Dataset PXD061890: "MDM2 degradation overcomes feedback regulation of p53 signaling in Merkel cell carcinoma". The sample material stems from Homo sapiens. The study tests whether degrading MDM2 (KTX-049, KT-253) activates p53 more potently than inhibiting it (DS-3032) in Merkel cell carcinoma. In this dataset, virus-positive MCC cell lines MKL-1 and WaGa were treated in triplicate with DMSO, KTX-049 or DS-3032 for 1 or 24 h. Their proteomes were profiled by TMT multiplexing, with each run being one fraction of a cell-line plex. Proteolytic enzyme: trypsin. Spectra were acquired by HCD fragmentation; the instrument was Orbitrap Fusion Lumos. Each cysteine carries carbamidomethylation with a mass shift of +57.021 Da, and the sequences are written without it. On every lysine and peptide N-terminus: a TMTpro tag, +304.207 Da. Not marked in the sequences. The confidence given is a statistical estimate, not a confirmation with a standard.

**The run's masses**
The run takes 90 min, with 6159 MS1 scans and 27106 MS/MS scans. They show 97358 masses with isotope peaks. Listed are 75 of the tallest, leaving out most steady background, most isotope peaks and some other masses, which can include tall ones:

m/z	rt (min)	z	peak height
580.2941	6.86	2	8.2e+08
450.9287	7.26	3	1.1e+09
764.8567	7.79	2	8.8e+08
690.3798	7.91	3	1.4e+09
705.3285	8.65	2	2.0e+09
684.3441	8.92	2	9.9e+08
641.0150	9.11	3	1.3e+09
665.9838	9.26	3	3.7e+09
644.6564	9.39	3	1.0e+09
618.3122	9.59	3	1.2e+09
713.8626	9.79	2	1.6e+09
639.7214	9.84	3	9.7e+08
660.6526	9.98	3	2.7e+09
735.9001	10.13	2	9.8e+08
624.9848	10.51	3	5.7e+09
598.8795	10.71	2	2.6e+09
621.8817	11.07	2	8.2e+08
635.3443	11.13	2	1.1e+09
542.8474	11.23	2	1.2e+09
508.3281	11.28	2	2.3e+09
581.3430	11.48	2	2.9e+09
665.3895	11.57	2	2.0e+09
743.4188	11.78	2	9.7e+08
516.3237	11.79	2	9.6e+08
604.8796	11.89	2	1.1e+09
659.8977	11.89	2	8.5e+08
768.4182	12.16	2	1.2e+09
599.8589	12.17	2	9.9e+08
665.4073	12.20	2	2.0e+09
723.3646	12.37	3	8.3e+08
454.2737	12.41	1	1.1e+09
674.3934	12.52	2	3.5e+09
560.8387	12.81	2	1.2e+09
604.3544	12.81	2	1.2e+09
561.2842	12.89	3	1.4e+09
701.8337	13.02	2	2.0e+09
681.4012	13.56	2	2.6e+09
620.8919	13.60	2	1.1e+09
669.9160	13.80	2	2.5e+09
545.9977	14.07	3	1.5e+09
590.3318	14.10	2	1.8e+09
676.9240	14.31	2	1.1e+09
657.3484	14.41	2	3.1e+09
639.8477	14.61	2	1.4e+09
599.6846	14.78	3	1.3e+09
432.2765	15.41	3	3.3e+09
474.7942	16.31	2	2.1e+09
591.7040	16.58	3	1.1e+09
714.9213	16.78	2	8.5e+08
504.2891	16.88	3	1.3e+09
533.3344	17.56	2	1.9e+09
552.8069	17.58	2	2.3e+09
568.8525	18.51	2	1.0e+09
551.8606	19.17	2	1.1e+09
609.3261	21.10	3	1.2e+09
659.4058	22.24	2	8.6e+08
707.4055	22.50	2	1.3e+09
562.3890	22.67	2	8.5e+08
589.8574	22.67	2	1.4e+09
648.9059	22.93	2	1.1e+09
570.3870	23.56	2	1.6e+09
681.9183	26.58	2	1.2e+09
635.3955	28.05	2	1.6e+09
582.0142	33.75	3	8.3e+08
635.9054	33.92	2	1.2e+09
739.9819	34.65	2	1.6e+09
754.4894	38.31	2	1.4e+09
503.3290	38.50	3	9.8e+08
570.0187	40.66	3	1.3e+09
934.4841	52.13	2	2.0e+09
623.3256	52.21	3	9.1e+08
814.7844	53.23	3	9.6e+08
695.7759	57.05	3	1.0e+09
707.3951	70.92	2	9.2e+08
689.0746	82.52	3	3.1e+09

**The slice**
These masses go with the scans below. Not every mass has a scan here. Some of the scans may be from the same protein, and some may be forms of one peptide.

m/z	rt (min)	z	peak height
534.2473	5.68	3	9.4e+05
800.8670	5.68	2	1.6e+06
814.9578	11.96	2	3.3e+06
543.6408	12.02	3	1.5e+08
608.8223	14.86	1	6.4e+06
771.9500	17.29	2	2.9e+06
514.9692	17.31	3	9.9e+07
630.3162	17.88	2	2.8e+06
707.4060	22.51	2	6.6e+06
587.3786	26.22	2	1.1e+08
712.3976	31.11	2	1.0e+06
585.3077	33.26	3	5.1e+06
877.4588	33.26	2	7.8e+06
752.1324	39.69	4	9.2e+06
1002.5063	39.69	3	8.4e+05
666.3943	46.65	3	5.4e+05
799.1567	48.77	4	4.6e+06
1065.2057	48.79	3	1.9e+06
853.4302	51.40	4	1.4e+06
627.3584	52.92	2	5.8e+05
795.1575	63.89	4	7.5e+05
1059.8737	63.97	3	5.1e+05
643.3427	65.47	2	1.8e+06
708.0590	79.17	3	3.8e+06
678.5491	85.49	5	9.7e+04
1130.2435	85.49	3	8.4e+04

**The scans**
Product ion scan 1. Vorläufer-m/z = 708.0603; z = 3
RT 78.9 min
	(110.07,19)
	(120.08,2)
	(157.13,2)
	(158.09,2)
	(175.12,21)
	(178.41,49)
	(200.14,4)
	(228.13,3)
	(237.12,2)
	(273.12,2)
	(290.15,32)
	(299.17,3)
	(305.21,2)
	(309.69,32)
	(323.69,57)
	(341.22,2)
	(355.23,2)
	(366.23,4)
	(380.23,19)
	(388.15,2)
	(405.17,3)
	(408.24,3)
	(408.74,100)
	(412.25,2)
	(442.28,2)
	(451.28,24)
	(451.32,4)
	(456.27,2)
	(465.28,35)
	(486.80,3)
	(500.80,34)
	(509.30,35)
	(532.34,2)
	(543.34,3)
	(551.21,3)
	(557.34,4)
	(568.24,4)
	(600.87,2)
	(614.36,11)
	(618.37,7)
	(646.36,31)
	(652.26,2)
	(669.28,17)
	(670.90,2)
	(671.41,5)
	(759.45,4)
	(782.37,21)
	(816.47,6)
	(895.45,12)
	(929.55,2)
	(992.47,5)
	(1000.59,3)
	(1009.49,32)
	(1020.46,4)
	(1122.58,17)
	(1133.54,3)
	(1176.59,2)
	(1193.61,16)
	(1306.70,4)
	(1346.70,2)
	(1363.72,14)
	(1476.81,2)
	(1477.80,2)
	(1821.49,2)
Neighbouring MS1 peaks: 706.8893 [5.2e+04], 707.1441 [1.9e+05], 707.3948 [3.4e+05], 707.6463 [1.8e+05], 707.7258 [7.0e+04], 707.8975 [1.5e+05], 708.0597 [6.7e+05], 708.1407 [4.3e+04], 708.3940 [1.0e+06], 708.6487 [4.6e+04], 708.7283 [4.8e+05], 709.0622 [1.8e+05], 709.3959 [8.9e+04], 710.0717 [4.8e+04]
Peak annotations:
m/z 175.12: y1
m/z 290.15: y2
m/z 405.17: y3
m/z 568.24: y4
m/z 669.28: y5
m/z 782.37: y6
m/z 895.45: y7
m/z 1009.49: y8
m/z 1122.58: y9
m/z 1193.61: y10
m/z 1306.70: y11
m/z 1363.72: y12
m/z 1476.81: y13
m/z 509.30: b2
m/z 646.36: b3
m/z 323.69: b3++
m/z 759.45: b4
m/z 380.23: b4++
m/z 816.47: b5
m/z 408.74: b5++
m/z 929.55: b6
m/z 465.28: b6++
m/z 1000.59: b7
m/z 500.80: b7++
m/z 557.34: b8++
m/z 614.36: b9++
m/z 670.90: b10++
m/z 158.09: y1-NH3
m/z 273.12: y2-NH3
m/z 388.15: y3-NH3
m/z 551.21: y4-NH3
m/z 652.26: y5-NH3
m/z 992.47: y8-NH3
m/z 1176.59: y10-NH3
m/z 1346.70: y12-NH3
m/z 456.27: b6-H2O++
m/z 618.37: a3
m/z 200.14: internal IN-CO
m/z 228.13: internal IN
m/z 299.17: internal AIN
m/z 341.22: internal INL
m/z 355.23: internal LGLA
m/z 412.25: internal LAIN
m/z 110.07: imm H
m/z 120.08: imm F
m/z 305.21: tag ion
m/z 1477.80: y13 13C
Candidate: FGHLGLAINLITYDDR
How sure: very strong
Protein: Probable ATP-dependent RNA helicase DDX6 (DDX6, P26196)

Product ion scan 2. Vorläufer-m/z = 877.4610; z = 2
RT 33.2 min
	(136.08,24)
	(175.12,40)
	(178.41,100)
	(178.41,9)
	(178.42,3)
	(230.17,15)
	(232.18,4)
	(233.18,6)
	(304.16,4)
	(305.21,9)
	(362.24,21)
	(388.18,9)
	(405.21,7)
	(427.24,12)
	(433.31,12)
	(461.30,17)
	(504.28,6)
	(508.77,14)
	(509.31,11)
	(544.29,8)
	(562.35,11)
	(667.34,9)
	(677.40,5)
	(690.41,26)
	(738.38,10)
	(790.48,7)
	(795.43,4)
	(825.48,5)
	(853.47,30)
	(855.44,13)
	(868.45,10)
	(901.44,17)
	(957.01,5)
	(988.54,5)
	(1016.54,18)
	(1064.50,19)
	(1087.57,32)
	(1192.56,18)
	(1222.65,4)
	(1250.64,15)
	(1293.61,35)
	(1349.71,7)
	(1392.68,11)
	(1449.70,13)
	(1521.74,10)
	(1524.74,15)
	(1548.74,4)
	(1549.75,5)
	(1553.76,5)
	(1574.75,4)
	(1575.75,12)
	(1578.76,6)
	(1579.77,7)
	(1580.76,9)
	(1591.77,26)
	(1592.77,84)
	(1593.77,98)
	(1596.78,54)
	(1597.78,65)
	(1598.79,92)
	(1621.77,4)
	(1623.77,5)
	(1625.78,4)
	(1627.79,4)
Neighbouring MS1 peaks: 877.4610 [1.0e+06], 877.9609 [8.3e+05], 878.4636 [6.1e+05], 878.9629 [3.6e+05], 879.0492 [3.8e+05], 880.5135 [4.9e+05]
Peak annotations:
m/z 175.12: y1
m/z 304.16: y2
m/z 405.21: y3
m/z 504.28: y4
m/z 667.34: y5
m/z 738.38: y6
m/z 901.44: y7
m/z 1064.50: y8
m/z 1192.56: y9
m/z 1293.61: y10
m/z 1392.68: y11
m/z 362.24: b1
m/z 461.30: b2
m/z 562.35: b3
m/z 690.41: b4
m/z 853.47: b5
m/z 1016.54: b6
m/z 1087.57: b7
m/z 1250.64: b8
m/z 1349.71: b9
m/z 388.18: y3-NH3
m/z 433.31: a2
m/z 825.48: a5
m/z 988.54: a6
m/z 1222.65: a8
m/z 868.45: precursor-H2O++
m/z 136.08: imm Y
m/z 305.21: tag ion
Candidate: GVTQYYAYVTER
How sure: very strong
Protein: Probable ATP-dependent RNA helicase DDX6 (DDX6, P26196)

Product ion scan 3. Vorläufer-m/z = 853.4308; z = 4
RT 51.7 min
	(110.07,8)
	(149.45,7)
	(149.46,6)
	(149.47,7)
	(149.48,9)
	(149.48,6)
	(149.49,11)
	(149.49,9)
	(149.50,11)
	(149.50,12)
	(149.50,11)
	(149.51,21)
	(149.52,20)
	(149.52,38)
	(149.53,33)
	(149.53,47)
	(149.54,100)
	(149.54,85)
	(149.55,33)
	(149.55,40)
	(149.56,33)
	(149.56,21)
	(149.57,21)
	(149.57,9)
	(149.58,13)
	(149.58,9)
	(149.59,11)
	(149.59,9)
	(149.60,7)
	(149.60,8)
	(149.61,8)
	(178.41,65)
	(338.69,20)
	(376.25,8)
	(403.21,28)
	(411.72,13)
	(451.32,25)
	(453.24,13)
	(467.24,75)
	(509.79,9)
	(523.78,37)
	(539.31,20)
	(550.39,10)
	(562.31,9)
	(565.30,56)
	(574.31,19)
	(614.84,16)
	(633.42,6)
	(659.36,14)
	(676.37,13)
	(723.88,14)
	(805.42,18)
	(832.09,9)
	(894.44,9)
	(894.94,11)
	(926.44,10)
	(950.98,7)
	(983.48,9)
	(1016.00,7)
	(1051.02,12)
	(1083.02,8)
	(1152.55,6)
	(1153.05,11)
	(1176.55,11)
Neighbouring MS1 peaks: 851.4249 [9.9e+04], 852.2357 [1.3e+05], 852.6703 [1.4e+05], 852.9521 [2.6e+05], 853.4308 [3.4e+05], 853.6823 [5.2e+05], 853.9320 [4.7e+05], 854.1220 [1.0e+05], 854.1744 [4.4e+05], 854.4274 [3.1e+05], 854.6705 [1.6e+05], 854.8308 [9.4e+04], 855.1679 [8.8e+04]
Peak annotations:
m/z 451.32: y1
m/z 550.39: y2
m/z 926.44: y13++
m/z 1083.02: y16++
m/z 376.25: b1
m/z 539.31: b2
m/z 676.37: b3
m/z 338.69: b3++
m/z 805.42: b4
m/z 403.21: b4++
m/z 467.24: b5++
m/z 523.78: b6++
m/z 574.31: b7++
m/z 659.36: b9++
m/z 723.88: b10++
m/z 1152.55: b17++
m/z 633.42: y3-CH4SO
m/z 894.44: y13-CH4SO++
m/z 1051.02: y16-CH4SO++
m/z 565.30: b7-H2O++
m/z 614.84: b8-H2O++
m/z 110.07: imm H
m/z 894.94: y13-CH4SO++ 13C
m/z 1153.05: b17++ 13C
Candidate: AYHEQLTVAEITNACFEPANQM(ox)VK with a sodium ion in place of a proton (+21.982 Da) (unlocalised)
How sure: strong
Protein: Tubulin alpha-1C chain (TUBA1C, Q9BQE3)

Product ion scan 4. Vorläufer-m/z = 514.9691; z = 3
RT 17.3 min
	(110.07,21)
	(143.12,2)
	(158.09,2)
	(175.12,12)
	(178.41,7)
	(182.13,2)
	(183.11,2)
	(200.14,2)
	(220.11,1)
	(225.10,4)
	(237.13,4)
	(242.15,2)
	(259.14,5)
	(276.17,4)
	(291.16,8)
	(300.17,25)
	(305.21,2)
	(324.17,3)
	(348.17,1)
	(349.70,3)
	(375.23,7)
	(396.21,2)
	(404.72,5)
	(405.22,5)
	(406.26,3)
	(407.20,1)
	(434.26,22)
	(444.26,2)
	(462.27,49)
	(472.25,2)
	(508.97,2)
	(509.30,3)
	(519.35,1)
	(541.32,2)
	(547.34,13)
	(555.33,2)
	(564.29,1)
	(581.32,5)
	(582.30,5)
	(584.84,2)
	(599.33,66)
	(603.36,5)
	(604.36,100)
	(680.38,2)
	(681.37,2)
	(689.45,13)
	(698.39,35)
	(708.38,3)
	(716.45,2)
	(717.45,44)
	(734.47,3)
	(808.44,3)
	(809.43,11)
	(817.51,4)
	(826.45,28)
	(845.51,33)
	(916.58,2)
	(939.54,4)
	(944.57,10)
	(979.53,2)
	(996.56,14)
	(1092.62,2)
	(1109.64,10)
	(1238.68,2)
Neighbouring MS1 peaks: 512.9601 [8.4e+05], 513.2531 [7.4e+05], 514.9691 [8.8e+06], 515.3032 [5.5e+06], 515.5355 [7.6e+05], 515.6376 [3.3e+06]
Peak annotations:
m/z 175.12: y1
m/z 276.17: y2
m/z 375.23: y3
m/z 462.27: y4
m/z 599.33: y5
m/z 300.17: y5++
m/z 698.39: y6
m/z 349.70: y6++
m/z 826.45: y7
m/z 939.54: y8
m/z 996.56: y9
m/z 1109.64: y10
m/z 555.33: y10++
m/z 434.26: b1
m/z 547.34: b2
m/z 604.36: b3
m/z 717.45: b4
m/z 845.51: b5
m/z 944.57: b6
m/z 541.32: b7++
m/z 584.84: b8++
m/z 158.09: y1-NH3
m/z 259.14: y2-NH3
m/z 444.26: y4-H2O
m/z 581.32: y5-H2O
m/z 582.30: y5-NH3
m/z 291.16: y5-H2O++
m/z 680.38: y6-H2O
m/z 681.37: y6-NH3
m/z 808.44: y7-H2O
m/z 809.43: y7-NH3
m/z 404.72: y7-H2O++
m/z 405.22: y7-NH3++
m/z 979.53: y9-NH3
m/z 1092.62: y10-NH3
m/z 406.26: a1
m/z 519.35: a2
m/z 689.45: a4
m/z 817.51: a5
m/z 916.58: a6
m/z 508.97: precursor-H2O+++
m/z 509.30: precursor-NH3+++
m/z 225.10: internal HS
m/z 237.13: internal VH
m/z 242.15: internal IQ
m/z 324.17: internal VHS
m/z 110.07: imm H
m/z 305.21: tag ion
Candidate: ELGIQVHSVTR
How sure: very strong
Protein: Probable ATP-dependent RNA helicase DDX27 (DDX27, Q96GQ7)

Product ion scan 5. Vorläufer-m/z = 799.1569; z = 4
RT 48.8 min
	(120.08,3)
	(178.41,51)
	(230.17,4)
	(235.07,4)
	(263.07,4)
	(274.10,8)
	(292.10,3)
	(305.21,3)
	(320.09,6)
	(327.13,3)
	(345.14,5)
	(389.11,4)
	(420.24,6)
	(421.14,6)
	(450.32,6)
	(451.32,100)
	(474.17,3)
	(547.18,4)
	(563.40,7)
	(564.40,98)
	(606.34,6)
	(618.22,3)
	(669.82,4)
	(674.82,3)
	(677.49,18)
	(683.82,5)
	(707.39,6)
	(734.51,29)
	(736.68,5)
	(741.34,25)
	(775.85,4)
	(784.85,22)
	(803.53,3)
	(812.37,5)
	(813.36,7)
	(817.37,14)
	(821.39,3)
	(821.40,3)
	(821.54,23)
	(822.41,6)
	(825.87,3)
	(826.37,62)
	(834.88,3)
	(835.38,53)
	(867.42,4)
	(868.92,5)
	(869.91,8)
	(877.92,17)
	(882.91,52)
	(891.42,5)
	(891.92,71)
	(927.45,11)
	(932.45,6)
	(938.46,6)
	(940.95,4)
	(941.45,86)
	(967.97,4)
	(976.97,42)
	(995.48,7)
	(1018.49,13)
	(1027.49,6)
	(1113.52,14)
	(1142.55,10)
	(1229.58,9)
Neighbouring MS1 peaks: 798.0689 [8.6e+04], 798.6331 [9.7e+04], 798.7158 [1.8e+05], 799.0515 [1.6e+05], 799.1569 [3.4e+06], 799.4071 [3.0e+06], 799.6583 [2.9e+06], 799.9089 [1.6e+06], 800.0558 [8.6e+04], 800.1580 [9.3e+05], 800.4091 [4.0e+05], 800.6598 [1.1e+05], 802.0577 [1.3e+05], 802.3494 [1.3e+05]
Peak annotations:
m/z 451.32: y1
m/z 564.40: y2
m/z 677.49: y3
m/z 734.51: y4
m/z 821.54: y5
m/z 420.24: b1
m/z 606.34: b3
m/z 707.39: b4
m/z 867.42: b5
m/z 938.46: b6
m/z 995.48: b7
m/z 1142.55: b8
m/z 1229.58: b9
m/z 683.82: b10++
m/z 741.34: b11++
m/z 784.85: b12++
m/z 835.38: b13++
m/z 891.92: b14++
m/z 941.45: b15++
m/z 976.97: b16++
m/z 1027.49: b17++
m/z 1113.52: b19++
m/z 803.53: y5-H2O
m/z 674.82: b10-H2O++
m/z 775.85: b12-H2O++
m/z 826.37: b13-H2O++
m/z 882.91: b14-H2O++
m/z 932.45: b15-H2O++
m/z 967.97: b16-H2O++
m/z 1018.49: b17-H2O++
m/z 235.07: internal M(ox)S
m/z 263.07: internal DM(ox)
m/z 274.10: internal TGD
m/z 292.10: internal M(ox)SG
m/z 320.09: internal GDM(ox)
m/z 345.14: internal ATGD
m/z 421.14: internal TGDM(ox)
m/z 120.08: imm F
m/z 305.21: tag ion
Candidate: DSVTCAGFSHDSTLVATGDM(ox)SGLLK
How sure: very strong
Protein: Angio-associated migratory cell protein (AAMP, Q13685)

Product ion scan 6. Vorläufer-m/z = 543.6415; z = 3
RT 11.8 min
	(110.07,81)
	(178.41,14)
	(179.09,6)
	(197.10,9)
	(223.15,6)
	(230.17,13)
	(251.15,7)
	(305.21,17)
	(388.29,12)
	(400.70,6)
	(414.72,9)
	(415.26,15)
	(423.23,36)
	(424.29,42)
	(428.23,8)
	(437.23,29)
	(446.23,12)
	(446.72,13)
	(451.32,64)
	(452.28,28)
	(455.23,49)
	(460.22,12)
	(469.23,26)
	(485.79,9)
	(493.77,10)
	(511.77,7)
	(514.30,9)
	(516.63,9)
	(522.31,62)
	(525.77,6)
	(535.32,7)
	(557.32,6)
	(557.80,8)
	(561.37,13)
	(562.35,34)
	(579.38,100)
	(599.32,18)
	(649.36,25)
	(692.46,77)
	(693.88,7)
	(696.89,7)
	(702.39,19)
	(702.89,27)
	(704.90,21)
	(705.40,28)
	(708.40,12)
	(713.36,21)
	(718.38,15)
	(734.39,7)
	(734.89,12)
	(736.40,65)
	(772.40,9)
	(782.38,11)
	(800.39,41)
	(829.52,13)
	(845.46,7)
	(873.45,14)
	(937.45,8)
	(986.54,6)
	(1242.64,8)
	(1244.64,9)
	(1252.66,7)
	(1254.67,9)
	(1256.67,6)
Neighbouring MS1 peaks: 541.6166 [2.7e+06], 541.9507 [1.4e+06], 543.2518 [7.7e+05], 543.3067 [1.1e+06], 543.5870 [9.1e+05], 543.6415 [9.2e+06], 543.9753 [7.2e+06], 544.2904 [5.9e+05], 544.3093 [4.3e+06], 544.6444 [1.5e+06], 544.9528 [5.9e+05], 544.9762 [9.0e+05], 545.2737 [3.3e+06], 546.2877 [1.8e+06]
Peak annotations:
m/z 451.32: y1
m/z 579.38: y2
m/z 692.46: y3
m/z 829.52: y4
m/z 415.26: y4++
m/z 452.28: b1
m/z 599.32: b2
m/z 713.36: b3
m/z 800.39: b4
m/z 937.45: b5
m/z 469.23: b5++
m/z 525.77: b6++
m/z 561.37: y2-H2O
m/z 562.35: y2-NH3
m/z 535.32: b2-CH4SO
m/z 649.36: b3-CH4SO
m/z 736.40: b4-CH4SO
m/z 782.38: b4-H2O
m/z 873.45: b5-CH4SO
m/z 460.22: b5-H2O++
m/z 986.54: b6-CH4SO
m/z 424.29: a1
m/z 772.40: a4
m/z 522.31: precursor-CH4SO+++
m/z 223.15: internal HL-CO
m/z 251.15: internal HL
m/z 110.07: imm H
m/z 305.21: tag ion
Candidate: FM(ox)NSHLQK
How sure: very strong
Protein: Probable ATP-dependent RNA helicase DDX6 (DDX6, P26196)

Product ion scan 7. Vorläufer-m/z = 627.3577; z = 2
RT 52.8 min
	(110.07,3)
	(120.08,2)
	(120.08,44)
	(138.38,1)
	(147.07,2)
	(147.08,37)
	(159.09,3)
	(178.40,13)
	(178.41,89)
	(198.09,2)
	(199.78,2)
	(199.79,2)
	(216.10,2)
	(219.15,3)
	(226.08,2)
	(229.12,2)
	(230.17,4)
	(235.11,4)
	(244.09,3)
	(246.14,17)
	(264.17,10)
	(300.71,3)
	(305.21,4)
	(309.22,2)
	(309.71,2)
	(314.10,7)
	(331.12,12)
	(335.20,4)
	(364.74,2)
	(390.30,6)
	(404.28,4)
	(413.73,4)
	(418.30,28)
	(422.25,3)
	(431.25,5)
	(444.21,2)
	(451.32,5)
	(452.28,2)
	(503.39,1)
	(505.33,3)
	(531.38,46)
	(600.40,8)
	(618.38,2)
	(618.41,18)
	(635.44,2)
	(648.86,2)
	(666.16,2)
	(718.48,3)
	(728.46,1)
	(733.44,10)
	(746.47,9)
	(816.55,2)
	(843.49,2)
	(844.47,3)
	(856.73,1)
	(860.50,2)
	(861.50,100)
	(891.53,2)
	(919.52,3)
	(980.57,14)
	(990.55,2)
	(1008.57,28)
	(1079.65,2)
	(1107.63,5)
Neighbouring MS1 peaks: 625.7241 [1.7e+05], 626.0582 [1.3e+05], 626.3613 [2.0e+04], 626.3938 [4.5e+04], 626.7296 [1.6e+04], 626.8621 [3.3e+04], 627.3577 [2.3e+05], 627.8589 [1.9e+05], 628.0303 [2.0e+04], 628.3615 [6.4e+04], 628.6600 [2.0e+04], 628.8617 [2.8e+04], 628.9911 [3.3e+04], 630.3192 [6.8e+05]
Peak annotations:
m/z 147.08: y1
m/z 246.14: y2
m/z 418.30: b1
m/z 531.38: b2
m/z 618.41: b3
m/z 746.47: b4
m/z 861.50: b5
m/z 1008.57: b6
m/z 1107.63: b7
m/z 229.12: y2-NH3
m/z 600.40: b3-H2O
m/z 728.46: b4-H2O
m/z 843.49: b5-H2O
m/z 844.47: b5-NH3
m/z 990.55: b6-H2O
m/z 390.30: a1
m/z 503.39: a2
m/z 718.48: a4
m/z 980.57: a6
m/z 1079.65: a7
m/z 198.09: internal SQ-H2O
m/z 216.10: internal SQ
m/z 244.09: internal QD
m/z 331.12: internal SQD
m/z 444.21: internal LSQD
m/z 120.08: imm F
m/z 305.21: tag ion
Candidate: LLSQDFVQ
How sure: very strong
Protein: Probable ATP-dependent RNA helicase DDX6 (DDX6, P26196)

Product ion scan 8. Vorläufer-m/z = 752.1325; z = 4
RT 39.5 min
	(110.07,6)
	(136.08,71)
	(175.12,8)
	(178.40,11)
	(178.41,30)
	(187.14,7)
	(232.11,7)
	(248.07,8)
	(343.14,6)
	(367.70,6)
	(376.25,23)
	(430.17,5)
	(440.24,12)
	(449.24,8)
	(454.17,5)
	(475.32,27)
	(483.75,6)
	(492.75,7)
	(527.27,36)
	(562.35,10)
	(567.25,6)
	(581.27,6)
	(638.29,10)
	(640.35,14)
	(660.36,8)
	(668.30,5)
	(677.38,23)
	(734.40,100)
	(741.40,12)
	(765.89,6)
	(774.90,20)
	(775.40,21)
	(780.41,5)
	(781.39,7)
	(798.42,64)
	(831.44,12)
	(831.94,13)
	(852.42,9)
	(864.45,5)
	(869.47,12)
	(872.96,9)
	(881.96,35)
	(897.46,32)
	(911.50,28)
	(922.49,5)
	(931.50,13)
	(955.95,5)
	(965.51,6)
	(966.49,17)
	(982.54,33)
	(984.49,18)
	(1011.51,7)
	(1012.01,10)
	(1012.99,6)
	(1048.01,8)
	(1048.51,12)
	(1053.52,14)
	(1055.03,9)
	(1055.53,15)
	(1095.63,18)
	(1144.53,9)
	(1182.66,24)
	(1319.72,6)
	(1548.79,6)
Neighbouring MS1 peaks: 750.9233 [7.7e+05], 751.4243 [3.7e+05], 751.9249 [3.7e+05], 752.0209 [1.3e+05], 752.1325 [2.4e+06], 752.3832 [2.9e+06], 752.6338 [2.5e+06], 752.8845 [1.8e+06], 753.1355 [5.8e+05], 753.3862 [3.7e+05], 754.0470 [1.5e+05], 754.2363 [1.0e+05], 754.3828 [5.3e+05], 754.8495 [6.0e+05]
Peak annotations:
m/z 175.12: y1
m/z 440.24: y4
m/z 527.27: y5
m/z 640.35: y6
m/z 741.40: y7
m/z 798.42: y8
m/z 911.50: y9
m/z 982.54: y10
m/z 1095.63: y11
m/z 1182.66: y12
m/z 1319.72: y13
m/z 660.36: y13++
m/z 1548.79: y16
m/z 774.90: y16++
m/z 831.44: y17++
m/z 881.96: y18++
m/z 931.50: y19++
m/z 1011.51: y20++
m/z 1055.03: y21++
m/z 376.25: b1
m/z 475.32: b2
m/z 562.35: b3
m/z 677.38: b4
m/z 734.40: b5
m/z 897.46: b6
m/z 984.49: b7
m/z 1144.53: b8
m/z 955.95: b16++
m/z 1048.01: b18++
m/z 780.41: y8-H2O
m/z 781.39: y8-NH3
m/z 965.51: y10-NH3
m/z 765.89: y16-H2O++
m/z 872.96: y18-H2O++
m/z 922.49: y19-H2O++
m/z 966.49: b7-H2O
m/z 869.47: a6
m/z 248.07: internal SC
m/z 110.07: imm H
m/z 136.08: imm Y
m/z 775.40: y16++ 13C
m/z 831.94: y17++ 13C
m/z 1012.01: y20++ 13C
m/z 1048.51: b18++ 13C
m/z 1055.53: y21++ 13C
Candidate: AVSDGYSCVTLGGDHSLAIGTISGHAR
How sure: very strong
Protein: Arginase-2, mitochondrial (ARG2, P78540)

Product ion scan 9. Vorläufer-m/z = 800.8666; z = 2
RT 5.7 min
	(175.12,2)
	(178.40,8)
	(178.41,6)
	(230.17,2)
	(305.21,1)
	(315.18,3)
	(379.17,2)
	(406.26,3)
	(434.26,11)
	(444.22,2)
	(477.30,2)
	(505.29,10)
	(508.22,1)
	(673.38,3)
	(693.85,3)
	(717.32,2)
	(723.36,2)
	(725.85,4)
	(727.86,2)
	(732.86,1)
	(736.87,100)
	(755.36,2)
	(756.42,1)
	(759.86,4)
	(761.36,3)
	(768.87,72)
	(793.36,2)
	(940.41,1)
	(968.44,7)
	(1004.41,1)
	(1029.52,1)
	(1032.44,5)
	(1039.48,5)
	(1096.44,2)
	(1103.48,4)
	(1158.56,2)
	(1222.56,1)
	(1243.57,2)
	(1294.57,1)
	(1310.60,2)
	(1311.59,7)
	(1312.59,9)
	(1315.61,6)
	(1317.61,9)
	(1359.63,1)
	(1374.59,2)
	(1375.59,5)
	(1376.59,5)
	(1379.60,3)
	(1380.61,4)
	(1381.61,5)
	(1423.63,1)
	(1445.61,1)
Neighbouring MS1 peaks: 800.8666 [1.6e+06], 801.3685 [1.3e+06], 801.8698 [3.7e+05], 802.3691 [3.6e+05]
Peak annotations:
m/z 175.12: y1
m/z 379.17: y3
m/z 508.22: y4
m/z 1096.44: y10
m/z 434.26: b1
m/z 505.29: b2
m/z 673.38: b4
m/z 1222.56: b9
m/z 315.18: y3-CH4SO
m/z 444.22: y4-CH4SO
m/z 717.32: y7-CH4SO
m/z 1032.44: y10-CH4SO
m/z 1103.48: y11-CH4SO
m/z 756.42: b5-CH4SO
m/z 1029.52: b8-CH4SO
m/z 1158.56: b9-CH4SO
m/z 406.26: a1
m/z 477.30: a2
m/z 768.87: precursor-CH4SO++
m/z 305.21: tag ion
Candidate: EAPAM(ox)GSEEGM(ox)R
How sure: strong
Protein: Mitotic deacetylase-associated SANT domain protein (MIDEAS, Q6PJG2)

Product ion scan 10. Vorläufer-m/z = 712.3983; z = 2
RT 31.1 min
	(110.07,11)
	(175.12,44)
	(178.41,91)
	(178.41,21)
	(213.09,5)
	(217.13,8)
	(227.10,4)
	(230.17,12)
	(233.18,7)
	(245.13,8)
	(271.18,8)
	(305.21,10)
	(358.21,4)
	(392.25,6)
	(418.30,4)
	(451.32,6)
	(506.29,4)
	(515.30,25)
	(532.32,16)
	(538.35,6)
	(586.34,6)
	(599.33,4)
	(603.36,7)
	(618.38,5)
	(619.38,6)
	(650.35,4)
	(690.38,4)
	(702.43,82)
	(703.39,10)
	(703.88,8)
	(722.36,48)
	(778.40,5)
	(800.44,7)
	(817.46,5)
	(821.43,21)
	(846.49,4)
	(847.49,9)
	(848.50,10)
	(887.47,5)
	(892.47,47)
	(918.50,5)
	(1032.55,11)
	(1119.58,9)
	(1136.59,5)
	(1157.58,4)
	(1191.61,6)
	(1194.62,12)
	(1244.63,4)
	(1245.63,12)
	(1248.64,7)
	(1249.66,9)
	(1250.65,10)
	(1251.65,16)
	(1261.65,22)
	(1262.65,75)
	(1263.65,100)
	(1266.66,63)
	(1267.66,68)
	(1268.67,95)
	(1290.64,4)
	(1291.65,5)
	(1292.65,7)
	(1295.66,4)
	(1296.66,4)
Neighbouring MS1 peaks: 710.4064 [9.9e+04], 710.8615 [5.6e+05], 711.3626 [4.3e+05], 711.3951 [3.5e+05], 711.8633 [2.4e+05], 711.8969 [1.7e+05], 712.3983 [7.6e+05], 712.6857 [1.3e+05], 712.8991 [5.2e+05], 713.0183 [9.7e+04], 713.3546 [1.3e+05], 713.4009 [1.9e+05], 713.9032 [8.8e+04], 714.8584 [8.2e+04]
Peak annotations:
m/z 175.12: y1
m/z 532.32: y4
m/z 603.36: y5
m/z 702.43: y6
m/z 817.46: y7
m/z 918.50: y8
m/z 1032.55: y9
m/z 392.25: b1
m/z 506.29: b2
m/z 722.36: b4
m/z 821.43: b5
m/z 892.47: b6
m/z 1136.59: b8
m/z 271.18: y2-NH3
m/z 515.30: y4-NH3
m/z 586.34: y5-NH3
m/z 703.39: precursor-H2O++
m/z 703.88: precursor-NH3++
m/z 358.21: internal PFL
m/z 305.21: tag ion
Candidate: SNTDVAPFLR
How sure: very strong
Protein: Probable ATP-dependent RNA helicase DDX27 (DDX27, Q96GQ7)

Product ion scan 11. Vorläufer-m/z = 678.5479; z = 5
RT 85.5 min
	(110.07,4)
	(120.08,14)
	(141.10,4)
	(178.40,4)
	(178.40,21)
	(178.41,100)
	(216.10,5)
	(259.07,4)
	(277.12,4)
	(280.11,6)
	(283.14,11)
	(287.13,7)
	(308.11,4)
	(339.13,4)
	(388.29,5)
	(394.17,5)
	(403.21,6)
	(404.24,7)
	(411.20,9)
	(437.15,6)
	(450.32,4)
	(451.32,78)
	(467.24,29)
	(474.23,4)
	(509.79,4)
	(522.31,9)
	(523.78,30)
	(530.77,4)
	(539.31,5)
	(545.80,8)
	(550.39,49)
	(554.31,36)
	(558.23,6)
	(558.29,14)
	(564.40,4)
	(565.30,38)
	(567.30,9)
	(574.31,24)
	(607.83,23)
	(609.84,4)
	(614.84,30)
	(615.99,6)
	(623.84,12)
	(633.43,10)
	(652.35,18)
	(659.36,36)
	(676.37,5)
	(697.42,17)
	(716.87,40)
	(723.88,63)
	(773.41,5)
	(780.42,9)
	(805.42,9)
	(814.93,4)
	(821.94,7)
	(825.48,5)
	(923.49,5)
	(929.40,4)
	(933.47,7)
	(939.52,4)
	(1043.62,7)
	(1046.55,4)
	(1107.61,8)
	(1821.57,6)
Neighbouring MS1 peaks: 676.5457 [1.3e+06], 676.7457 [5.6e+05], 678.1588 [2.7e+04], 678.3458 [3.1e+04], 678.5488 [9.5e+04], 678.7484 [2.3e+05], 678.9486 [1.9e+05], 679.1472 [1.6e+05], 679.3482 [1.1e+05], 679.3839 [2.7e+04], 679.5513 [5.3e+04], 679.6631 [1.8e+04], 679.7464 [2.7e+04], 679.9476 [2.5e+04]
Compared with scan 3, the neutral mass is about 21.99 Da lighter. The peaks in common include that scan's b4++, b5++, b6++, b7++, b9++, b10++, y1 and y2.
Peak annotations:
m/z 451.32: y1
m/z 550.39: y2
m/z 697.42: y3
m/z 825.48: y4
m/z 939.52: y5
m/z 1107.61: y7
m/z 554.31: y7++
m/z 539.31: b2
m/z 676.37: b3
m/z 805.42: b4
m/z 403.21: b4++
m/z 933.47: b5
m/z 467.24: b5++
m/z 1046.55: b6
m/z 523.78: b6++
m/z 574.31: b7++
m/z 623.84: b8++
m/z 659.36: b9++
m/z 723.88: b10++
m/z 780.42: b11++
m/z 923.49: b14++
m/z 633.43: y3-CH4SO
m/z 1043.62: y7-CH4SO
m/z 522.31: y7-CH4SO++
m/z 545.80: y7-NH3++
m/z 565.30: b7-H2O++
m/z 614.84: b8-H2O++
m/z 821.94: b12-H2O++
m/z 216.10: internal TN
m/z 277.12: internal FE
m/z 280.11: internal CF-CO
m/z 283.14: internal PAN
m/z 287.13: internal TNA
m/z 308.11: internal CF
m/z 411.20: internal PANQ
m/z 437.15: internal CFE
m/z 558.23: internal YHEQ
m/z 110.07: imm H
m/z 120.08: imm F
Candidate: AYHEQLTVAEITNACFEPANQM(ox)VK
How sure: very strong
Protein: Tubulin alpha-1C chain (TUBA1C, Q9BQE3)

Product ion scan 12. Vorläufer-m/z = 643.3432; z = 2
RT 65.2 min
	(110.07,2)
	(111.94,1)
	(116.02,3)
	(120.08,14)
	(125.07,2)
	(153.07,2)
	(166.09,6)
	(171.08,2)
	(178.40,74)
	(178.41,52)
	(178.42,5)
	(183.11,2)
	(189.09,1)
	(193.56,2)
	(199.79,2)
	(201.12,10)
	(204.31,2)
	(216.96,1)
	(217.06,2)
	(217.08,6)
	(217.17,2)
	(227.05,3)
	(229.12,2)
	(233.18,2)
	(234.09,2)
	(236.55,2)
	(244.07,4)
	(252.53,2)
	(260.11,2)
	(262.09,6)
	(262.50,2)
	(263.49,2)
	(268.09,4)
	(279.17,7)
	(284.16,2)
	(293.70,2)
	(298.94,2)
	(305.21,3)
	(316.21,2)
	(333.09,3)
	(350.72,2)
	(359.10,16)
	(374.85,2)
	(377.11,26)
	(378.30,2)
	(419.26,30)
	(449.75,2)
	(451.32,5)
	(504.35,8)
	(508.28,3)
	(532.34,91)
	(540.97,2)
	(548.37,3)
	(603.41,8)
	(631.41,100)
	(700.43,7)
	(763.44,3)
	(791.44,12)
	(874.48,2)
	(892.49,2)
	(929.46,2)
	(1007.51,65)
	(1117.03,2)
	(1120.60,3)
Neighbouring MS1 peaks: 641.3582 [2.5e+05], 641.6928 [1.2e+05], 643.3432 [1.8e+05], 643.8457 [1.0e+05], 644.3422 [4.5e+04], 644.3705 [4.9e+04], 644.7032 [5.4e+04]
Peak annotations:
m/z 166.09: y1
m/z 279.17: y2
m/z 419.26: b1
m/z 532.34: b2
m/z 631.41: b3
m/z 791.44: b4
m/z 892.49: b5
m/z 1007.51: b6
m/z 1120.60: b7
m/z 874.48: b5-H2O
m/z 504.35: a2
m/z 603.41: a3
m/z 763.44: a4
m/z 189.09: internal TD-CO
m/z 201.12: internal DL-CO
m/z 217.08: internal TD
m/z 229.12: internal DL
m/z 234.09: internal CT-CO
m/z 244.07: internal CT-H2O
m/z 260.11: internal VC
m/z 262.09: internal CT
m/z 359.10: internal CTD-H2O
m/z 377.11: internal CTD
m/z 120.08: imm F
m/z 305.21: tag ion
Candidate: NLVCTDLF
How sure: very strong
Protein: Probable ATP-dependent RNA helicase DDX6 (DDX6, P26196)

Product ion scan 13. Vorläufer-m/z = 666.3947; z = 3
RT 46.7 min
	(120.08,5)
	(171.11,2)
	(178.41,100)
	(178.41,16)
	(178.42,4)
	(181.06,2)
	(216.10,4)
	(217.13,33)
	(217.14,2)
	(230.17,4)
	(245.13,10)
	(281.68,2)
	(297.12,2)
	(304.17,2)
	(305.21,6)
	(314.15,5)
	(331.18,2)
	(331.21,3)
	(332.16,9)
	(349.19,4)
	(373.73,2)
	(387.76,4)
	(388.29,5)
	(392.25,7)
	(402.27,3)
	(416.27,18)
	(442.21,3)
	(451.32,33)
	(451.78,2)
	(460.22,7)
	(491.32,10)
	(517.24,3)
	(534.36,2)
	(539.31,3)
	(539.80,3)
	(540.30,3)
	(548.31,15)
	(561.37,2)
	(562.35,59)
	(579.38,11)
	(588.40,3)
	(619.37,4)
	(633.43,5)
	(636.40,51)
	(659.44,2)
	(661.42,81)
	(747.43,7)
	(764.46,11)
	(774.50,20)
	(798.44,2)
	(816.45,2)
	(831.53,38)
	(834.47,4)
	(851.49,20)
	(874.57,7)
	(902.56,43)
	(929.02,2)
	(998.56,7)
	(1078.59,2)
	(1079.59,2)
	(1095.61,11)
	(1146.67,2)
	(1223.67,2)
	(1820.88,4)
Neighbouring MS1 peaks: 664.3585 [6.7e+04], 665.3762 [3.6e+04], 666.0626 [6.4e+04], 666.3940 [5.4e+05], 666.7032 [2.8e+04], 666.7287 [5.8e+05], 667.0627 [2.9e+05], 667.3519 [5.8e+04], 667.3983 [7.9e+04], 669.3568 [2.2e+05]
Peak annotations:
m/z 451.32: y1
m/z 579.38: y2
m/z 636.40: y3
m/z 764.46: y4
m/z 851.49: y5
m/z 998.56: y6
m/z 1095.61: y7
m/z 548.31: y7++
m/z 1223.67: y9
m/z 392.25: b1
m/z 491.32: b2
m/z 562.35: b3
m/z 661.42: b4
m/z 774.50: b5
m/z 831.53: b6
m/z 902.56: b7
m/z 561.37: y2-H2O
m/z 281.68: y2-NH3++
m/z 619.37: y3-NH3
m/z 747.43: y4-NH3
m/z 834.47: y5-NH3
m/z 1078.59: y7-NH3
m/z 539.31: y7-H2O++
m/z 534.36: a3
m/z 633.43: a4
m/z 874.57: a7
m/z 171.11: internal VA
m/z 216.10: internal SQ
m/z 217.13: internal PF-CO
m/z 245.13: internal PF
m/z 314.15: internal PFS-H2O
m/z 332.16: internal PFS
m/z 460.22: internal PFSQ
m/z 517.24: internal PFSQG
m/z 120.08: imm F
m/z 305.21: tag ion
m/z 539.80: y7-H2O++ 13C
m/z 1079.59: y7-NH3 13C
Candidate: SVAVIGAPFSQGQK
How sure: very strong
Protein: Arginase-2, mitochondrial (ARG2, P78540)

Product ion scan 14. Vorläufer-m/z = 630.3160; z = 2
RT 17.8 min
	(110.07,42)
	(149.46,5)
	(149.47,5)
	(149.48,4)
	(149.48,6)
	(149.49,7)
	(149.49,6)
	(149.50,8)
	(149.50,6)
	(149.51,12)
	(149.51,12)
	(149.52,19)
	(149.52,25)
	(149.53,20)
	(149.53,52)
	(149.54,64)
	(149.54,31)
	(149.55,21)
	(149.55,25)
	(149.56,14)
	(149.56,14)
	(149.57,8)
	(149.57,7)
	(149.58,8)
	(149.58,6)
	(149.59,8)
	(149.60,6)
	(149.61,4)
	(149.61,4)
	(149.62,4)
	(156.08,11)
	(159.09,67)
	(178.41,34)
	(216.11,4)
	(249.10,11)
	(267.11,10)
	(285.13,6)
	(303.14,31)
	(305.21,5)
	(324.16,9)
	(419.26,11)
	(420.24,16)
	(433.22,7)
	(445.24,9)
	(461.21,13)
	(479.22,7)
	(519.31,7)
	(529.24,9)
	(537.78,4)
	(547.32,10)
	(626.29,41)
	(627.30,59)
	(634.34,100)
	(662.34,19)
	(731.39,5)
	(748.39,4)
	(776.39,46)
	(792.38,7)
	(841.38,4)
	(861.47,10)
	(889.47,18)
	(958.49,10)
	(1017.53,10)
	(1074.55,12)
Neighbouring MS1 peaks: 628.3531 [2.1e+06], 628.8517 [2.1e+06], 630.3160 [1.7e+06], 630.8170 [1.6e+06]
Peak annotations:
m/z 303.14: y2
m/z 529.24: y4
m/z 626.29: y5
m/z 420.24: b1
m/z 519.31: b2
m/z 634.34: b3
m/z 731.39: b4
m/z 285.13: y2-H2O
m/z 324.16: internal PPE
m/z 461.21: internal PPEH
m/z 110.07: imm H
m/z 305.21: tag ion
Candidate: DVDPPEHF
How sure: strong
Protein: Arginase-2, mitochondrial (ARG2, P78540)

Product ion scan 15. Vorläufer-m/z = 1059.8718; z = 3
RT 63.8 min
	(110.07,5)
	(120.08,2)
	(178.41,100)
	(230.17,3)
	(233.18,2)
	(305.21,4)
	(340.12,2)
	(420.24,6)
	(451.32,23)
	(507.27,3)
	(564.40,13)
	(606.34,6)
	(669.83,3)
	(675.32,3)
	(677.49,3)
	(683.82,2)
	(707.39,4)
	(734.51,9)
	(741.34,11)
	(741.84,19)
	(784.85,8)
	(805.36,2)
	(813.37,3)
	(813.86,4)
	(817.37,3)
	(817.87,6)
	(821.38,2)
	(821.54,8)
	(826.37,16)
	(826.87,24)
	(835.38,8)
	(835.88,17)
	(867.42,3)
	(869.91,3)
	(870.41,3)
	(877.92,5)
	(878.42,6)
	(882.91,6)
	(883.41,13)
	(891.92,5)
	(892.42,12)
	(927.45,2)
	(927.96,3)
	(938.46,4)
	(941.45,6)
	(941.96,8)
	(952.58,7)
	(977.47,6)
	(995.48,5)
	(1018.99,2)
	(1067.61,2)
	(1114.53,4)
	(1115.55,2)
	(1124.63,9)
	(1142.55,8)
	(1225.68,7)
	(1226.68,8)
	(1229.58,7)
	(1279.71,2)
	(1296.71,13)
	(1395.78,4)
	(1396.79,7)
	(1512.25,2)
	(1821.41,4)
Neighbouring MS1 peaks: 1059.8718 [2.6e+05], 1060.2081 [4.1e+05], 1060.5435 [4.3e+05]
Relative to scan 5, the neutral mass is about 16.00 Da lighter. Shared peaks include scan 5's b13++, b14++, b15++, y1, y2, y3, y4 and y5.
Peak annotations:
m/z 451.32: y1
m/z 564.40: y2
m/z 677.49: y3
m/z 734.51: y4
m/z 821.54: y5
m/z 952.58: y6
m/z 1067.61: y7
m/z 1124.63: y8
m/z 1225.68: y9
m/z 1296.71: y10
m/z 1395.78: y11
m/z 420.24: b1
m/z 507.27: b2
m/z 606.34: b3
m/z 707.39: b4
m/z 867.42: b5
m/z 938.46: b6
m/z 995.48: b7
m/z 1142.55: b8
m/z 1229.58: b9
m/z 683.82: b10++
m/z 741.34: b11++
m/z 784.85: b12++
m/z 835.38: b13++
m/z 891.92: b14++
m/z 941.45: b15++
m/z 977.47: b7-H2O
m/z 826.37: b13-H2O++
m/z 882.91: b14-H2O++
m/z 340.12: internal SHD
m/z 110.07: imm H
m/z 120.08: imm F
m/z 305.21: tag ion
m/z 741.84: b11++ 13C
m/z 826.87: b13-H2O++ 13C
m/z 883.41: b14-H2O++ 13C
m/z 941.96: b15++ 13C
m/z 1226.68: y9 13C
m/z 1396.79: y11 13C
Candidate: DSVTCAGFSHDSTLVATGDMSGLLK
How sure: very strong
Protein: Angio-associated migratory cell protein (AAMP, Q13685)

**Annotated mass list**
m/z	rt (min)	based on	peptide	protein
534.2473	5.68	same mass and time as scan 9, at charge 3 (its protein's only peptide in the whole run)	EAPAM(ox)GSEEGM(ox)R	MIDEAS (rests on one peptide)
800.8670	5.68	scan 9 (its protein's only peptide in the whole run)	EAPAM(ox)GSEEGM(ox)R	MIDEAS (rests on one peptide)
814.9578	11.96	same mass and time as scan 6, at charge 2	FM(ox)NSHLQK	DDX6
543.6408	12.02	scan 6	FM(ox)NSHLQK	DDX6
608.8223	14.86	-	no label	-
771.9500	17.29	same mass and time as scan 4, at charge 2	ELGIQVHSVTR	DDX27
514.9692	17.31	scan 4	ELGIQVHSVTR	DDX27
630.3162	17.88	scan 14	DVDPPEHF	ARG2
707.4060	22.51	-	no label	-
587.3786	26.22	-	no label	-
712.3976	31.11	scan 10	SNTDVAPFLR	DDX27
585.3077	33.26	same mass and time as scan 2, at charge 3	GVTQYYAYVTER	DDX6
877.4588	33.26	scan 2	GVTQYYAYVTER	DDX6
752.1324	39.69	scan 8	AVSDGYSCVTLGGDHSLAIGTISGHAR	ARG2
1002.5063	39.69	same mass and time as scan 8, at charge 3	AVSDGYSCVTLGGDHSLAIGTISGHAR	ARG2
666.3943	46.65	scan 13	SVAVIGAPFSQGQK	ARG2
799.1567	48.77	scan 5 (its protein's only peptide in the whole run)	DSVTCAGFSHDSTLVATGDM(ox)SGLLK	AAMP (rests on one peptide)
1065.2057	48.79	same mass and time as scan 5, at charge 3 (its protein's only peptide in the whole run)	DSVTCAGFSHDSTLVATGDM(ox)SGLLK	AAMP (rests on one peptide)
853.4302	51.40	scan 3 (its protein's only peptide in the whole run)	AYHEQLTVAEITNACFEPANQM(ox)VK and a sodium ion in place of a proton (+21.982 Da), position not fixed by the fragments	TUBA1C (rests on one peptide)
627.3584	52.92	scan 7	LLSQDFVQ	DDX6
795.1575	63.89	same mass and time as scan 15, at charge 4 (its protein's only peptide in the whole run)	DSVTCAGFSHDSTLVATGDMSGLLK	AAMP (rests on one peptide)
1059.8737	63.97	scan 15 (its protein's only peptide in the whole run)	DSVTCAGFSHDSTLVATGDMSGLLK	AAMP (rests on one peptide)
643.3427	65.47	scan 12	NLVCTDLF	DDX6
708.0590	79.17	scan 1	FGHLGLAINLITYDDR	DDX6
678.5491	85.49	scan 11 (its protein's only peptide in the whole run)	AYHEQLTVAEITNACFEPANQM(ox)VK	TUBA1C (rests on one peptide)
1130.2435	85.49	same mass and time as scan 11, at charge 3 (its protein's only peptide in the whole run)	AYHEQLTVAEITNACFEPANQM(ox)VK	TUBA1C (rests on one peptide)

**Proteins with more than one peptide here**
- Scans 1, 2, 6, 7 and 12: 5 peptides of Probable ATP-dependent RNA helicase DDX6 (DDX6, P26196). These scans cover residues 251-258, 287-294, 308-319, 387-394 and 428-443 of its 483 residues.
- Scans 4 and 10: 2 peptides of Probable ATP-dependent RNA helicase DDX27 (DDX27, Q96GQ7). These scans cover residues 269-279 and 396-405 of its 765 residues.
- Scans 8, 13 and 14: 3 peptides of Arginase-2, mitochondrial (ARG2, P78540). These scans cover residues 25-38, 106-132 and 200-207 of its 354 residues.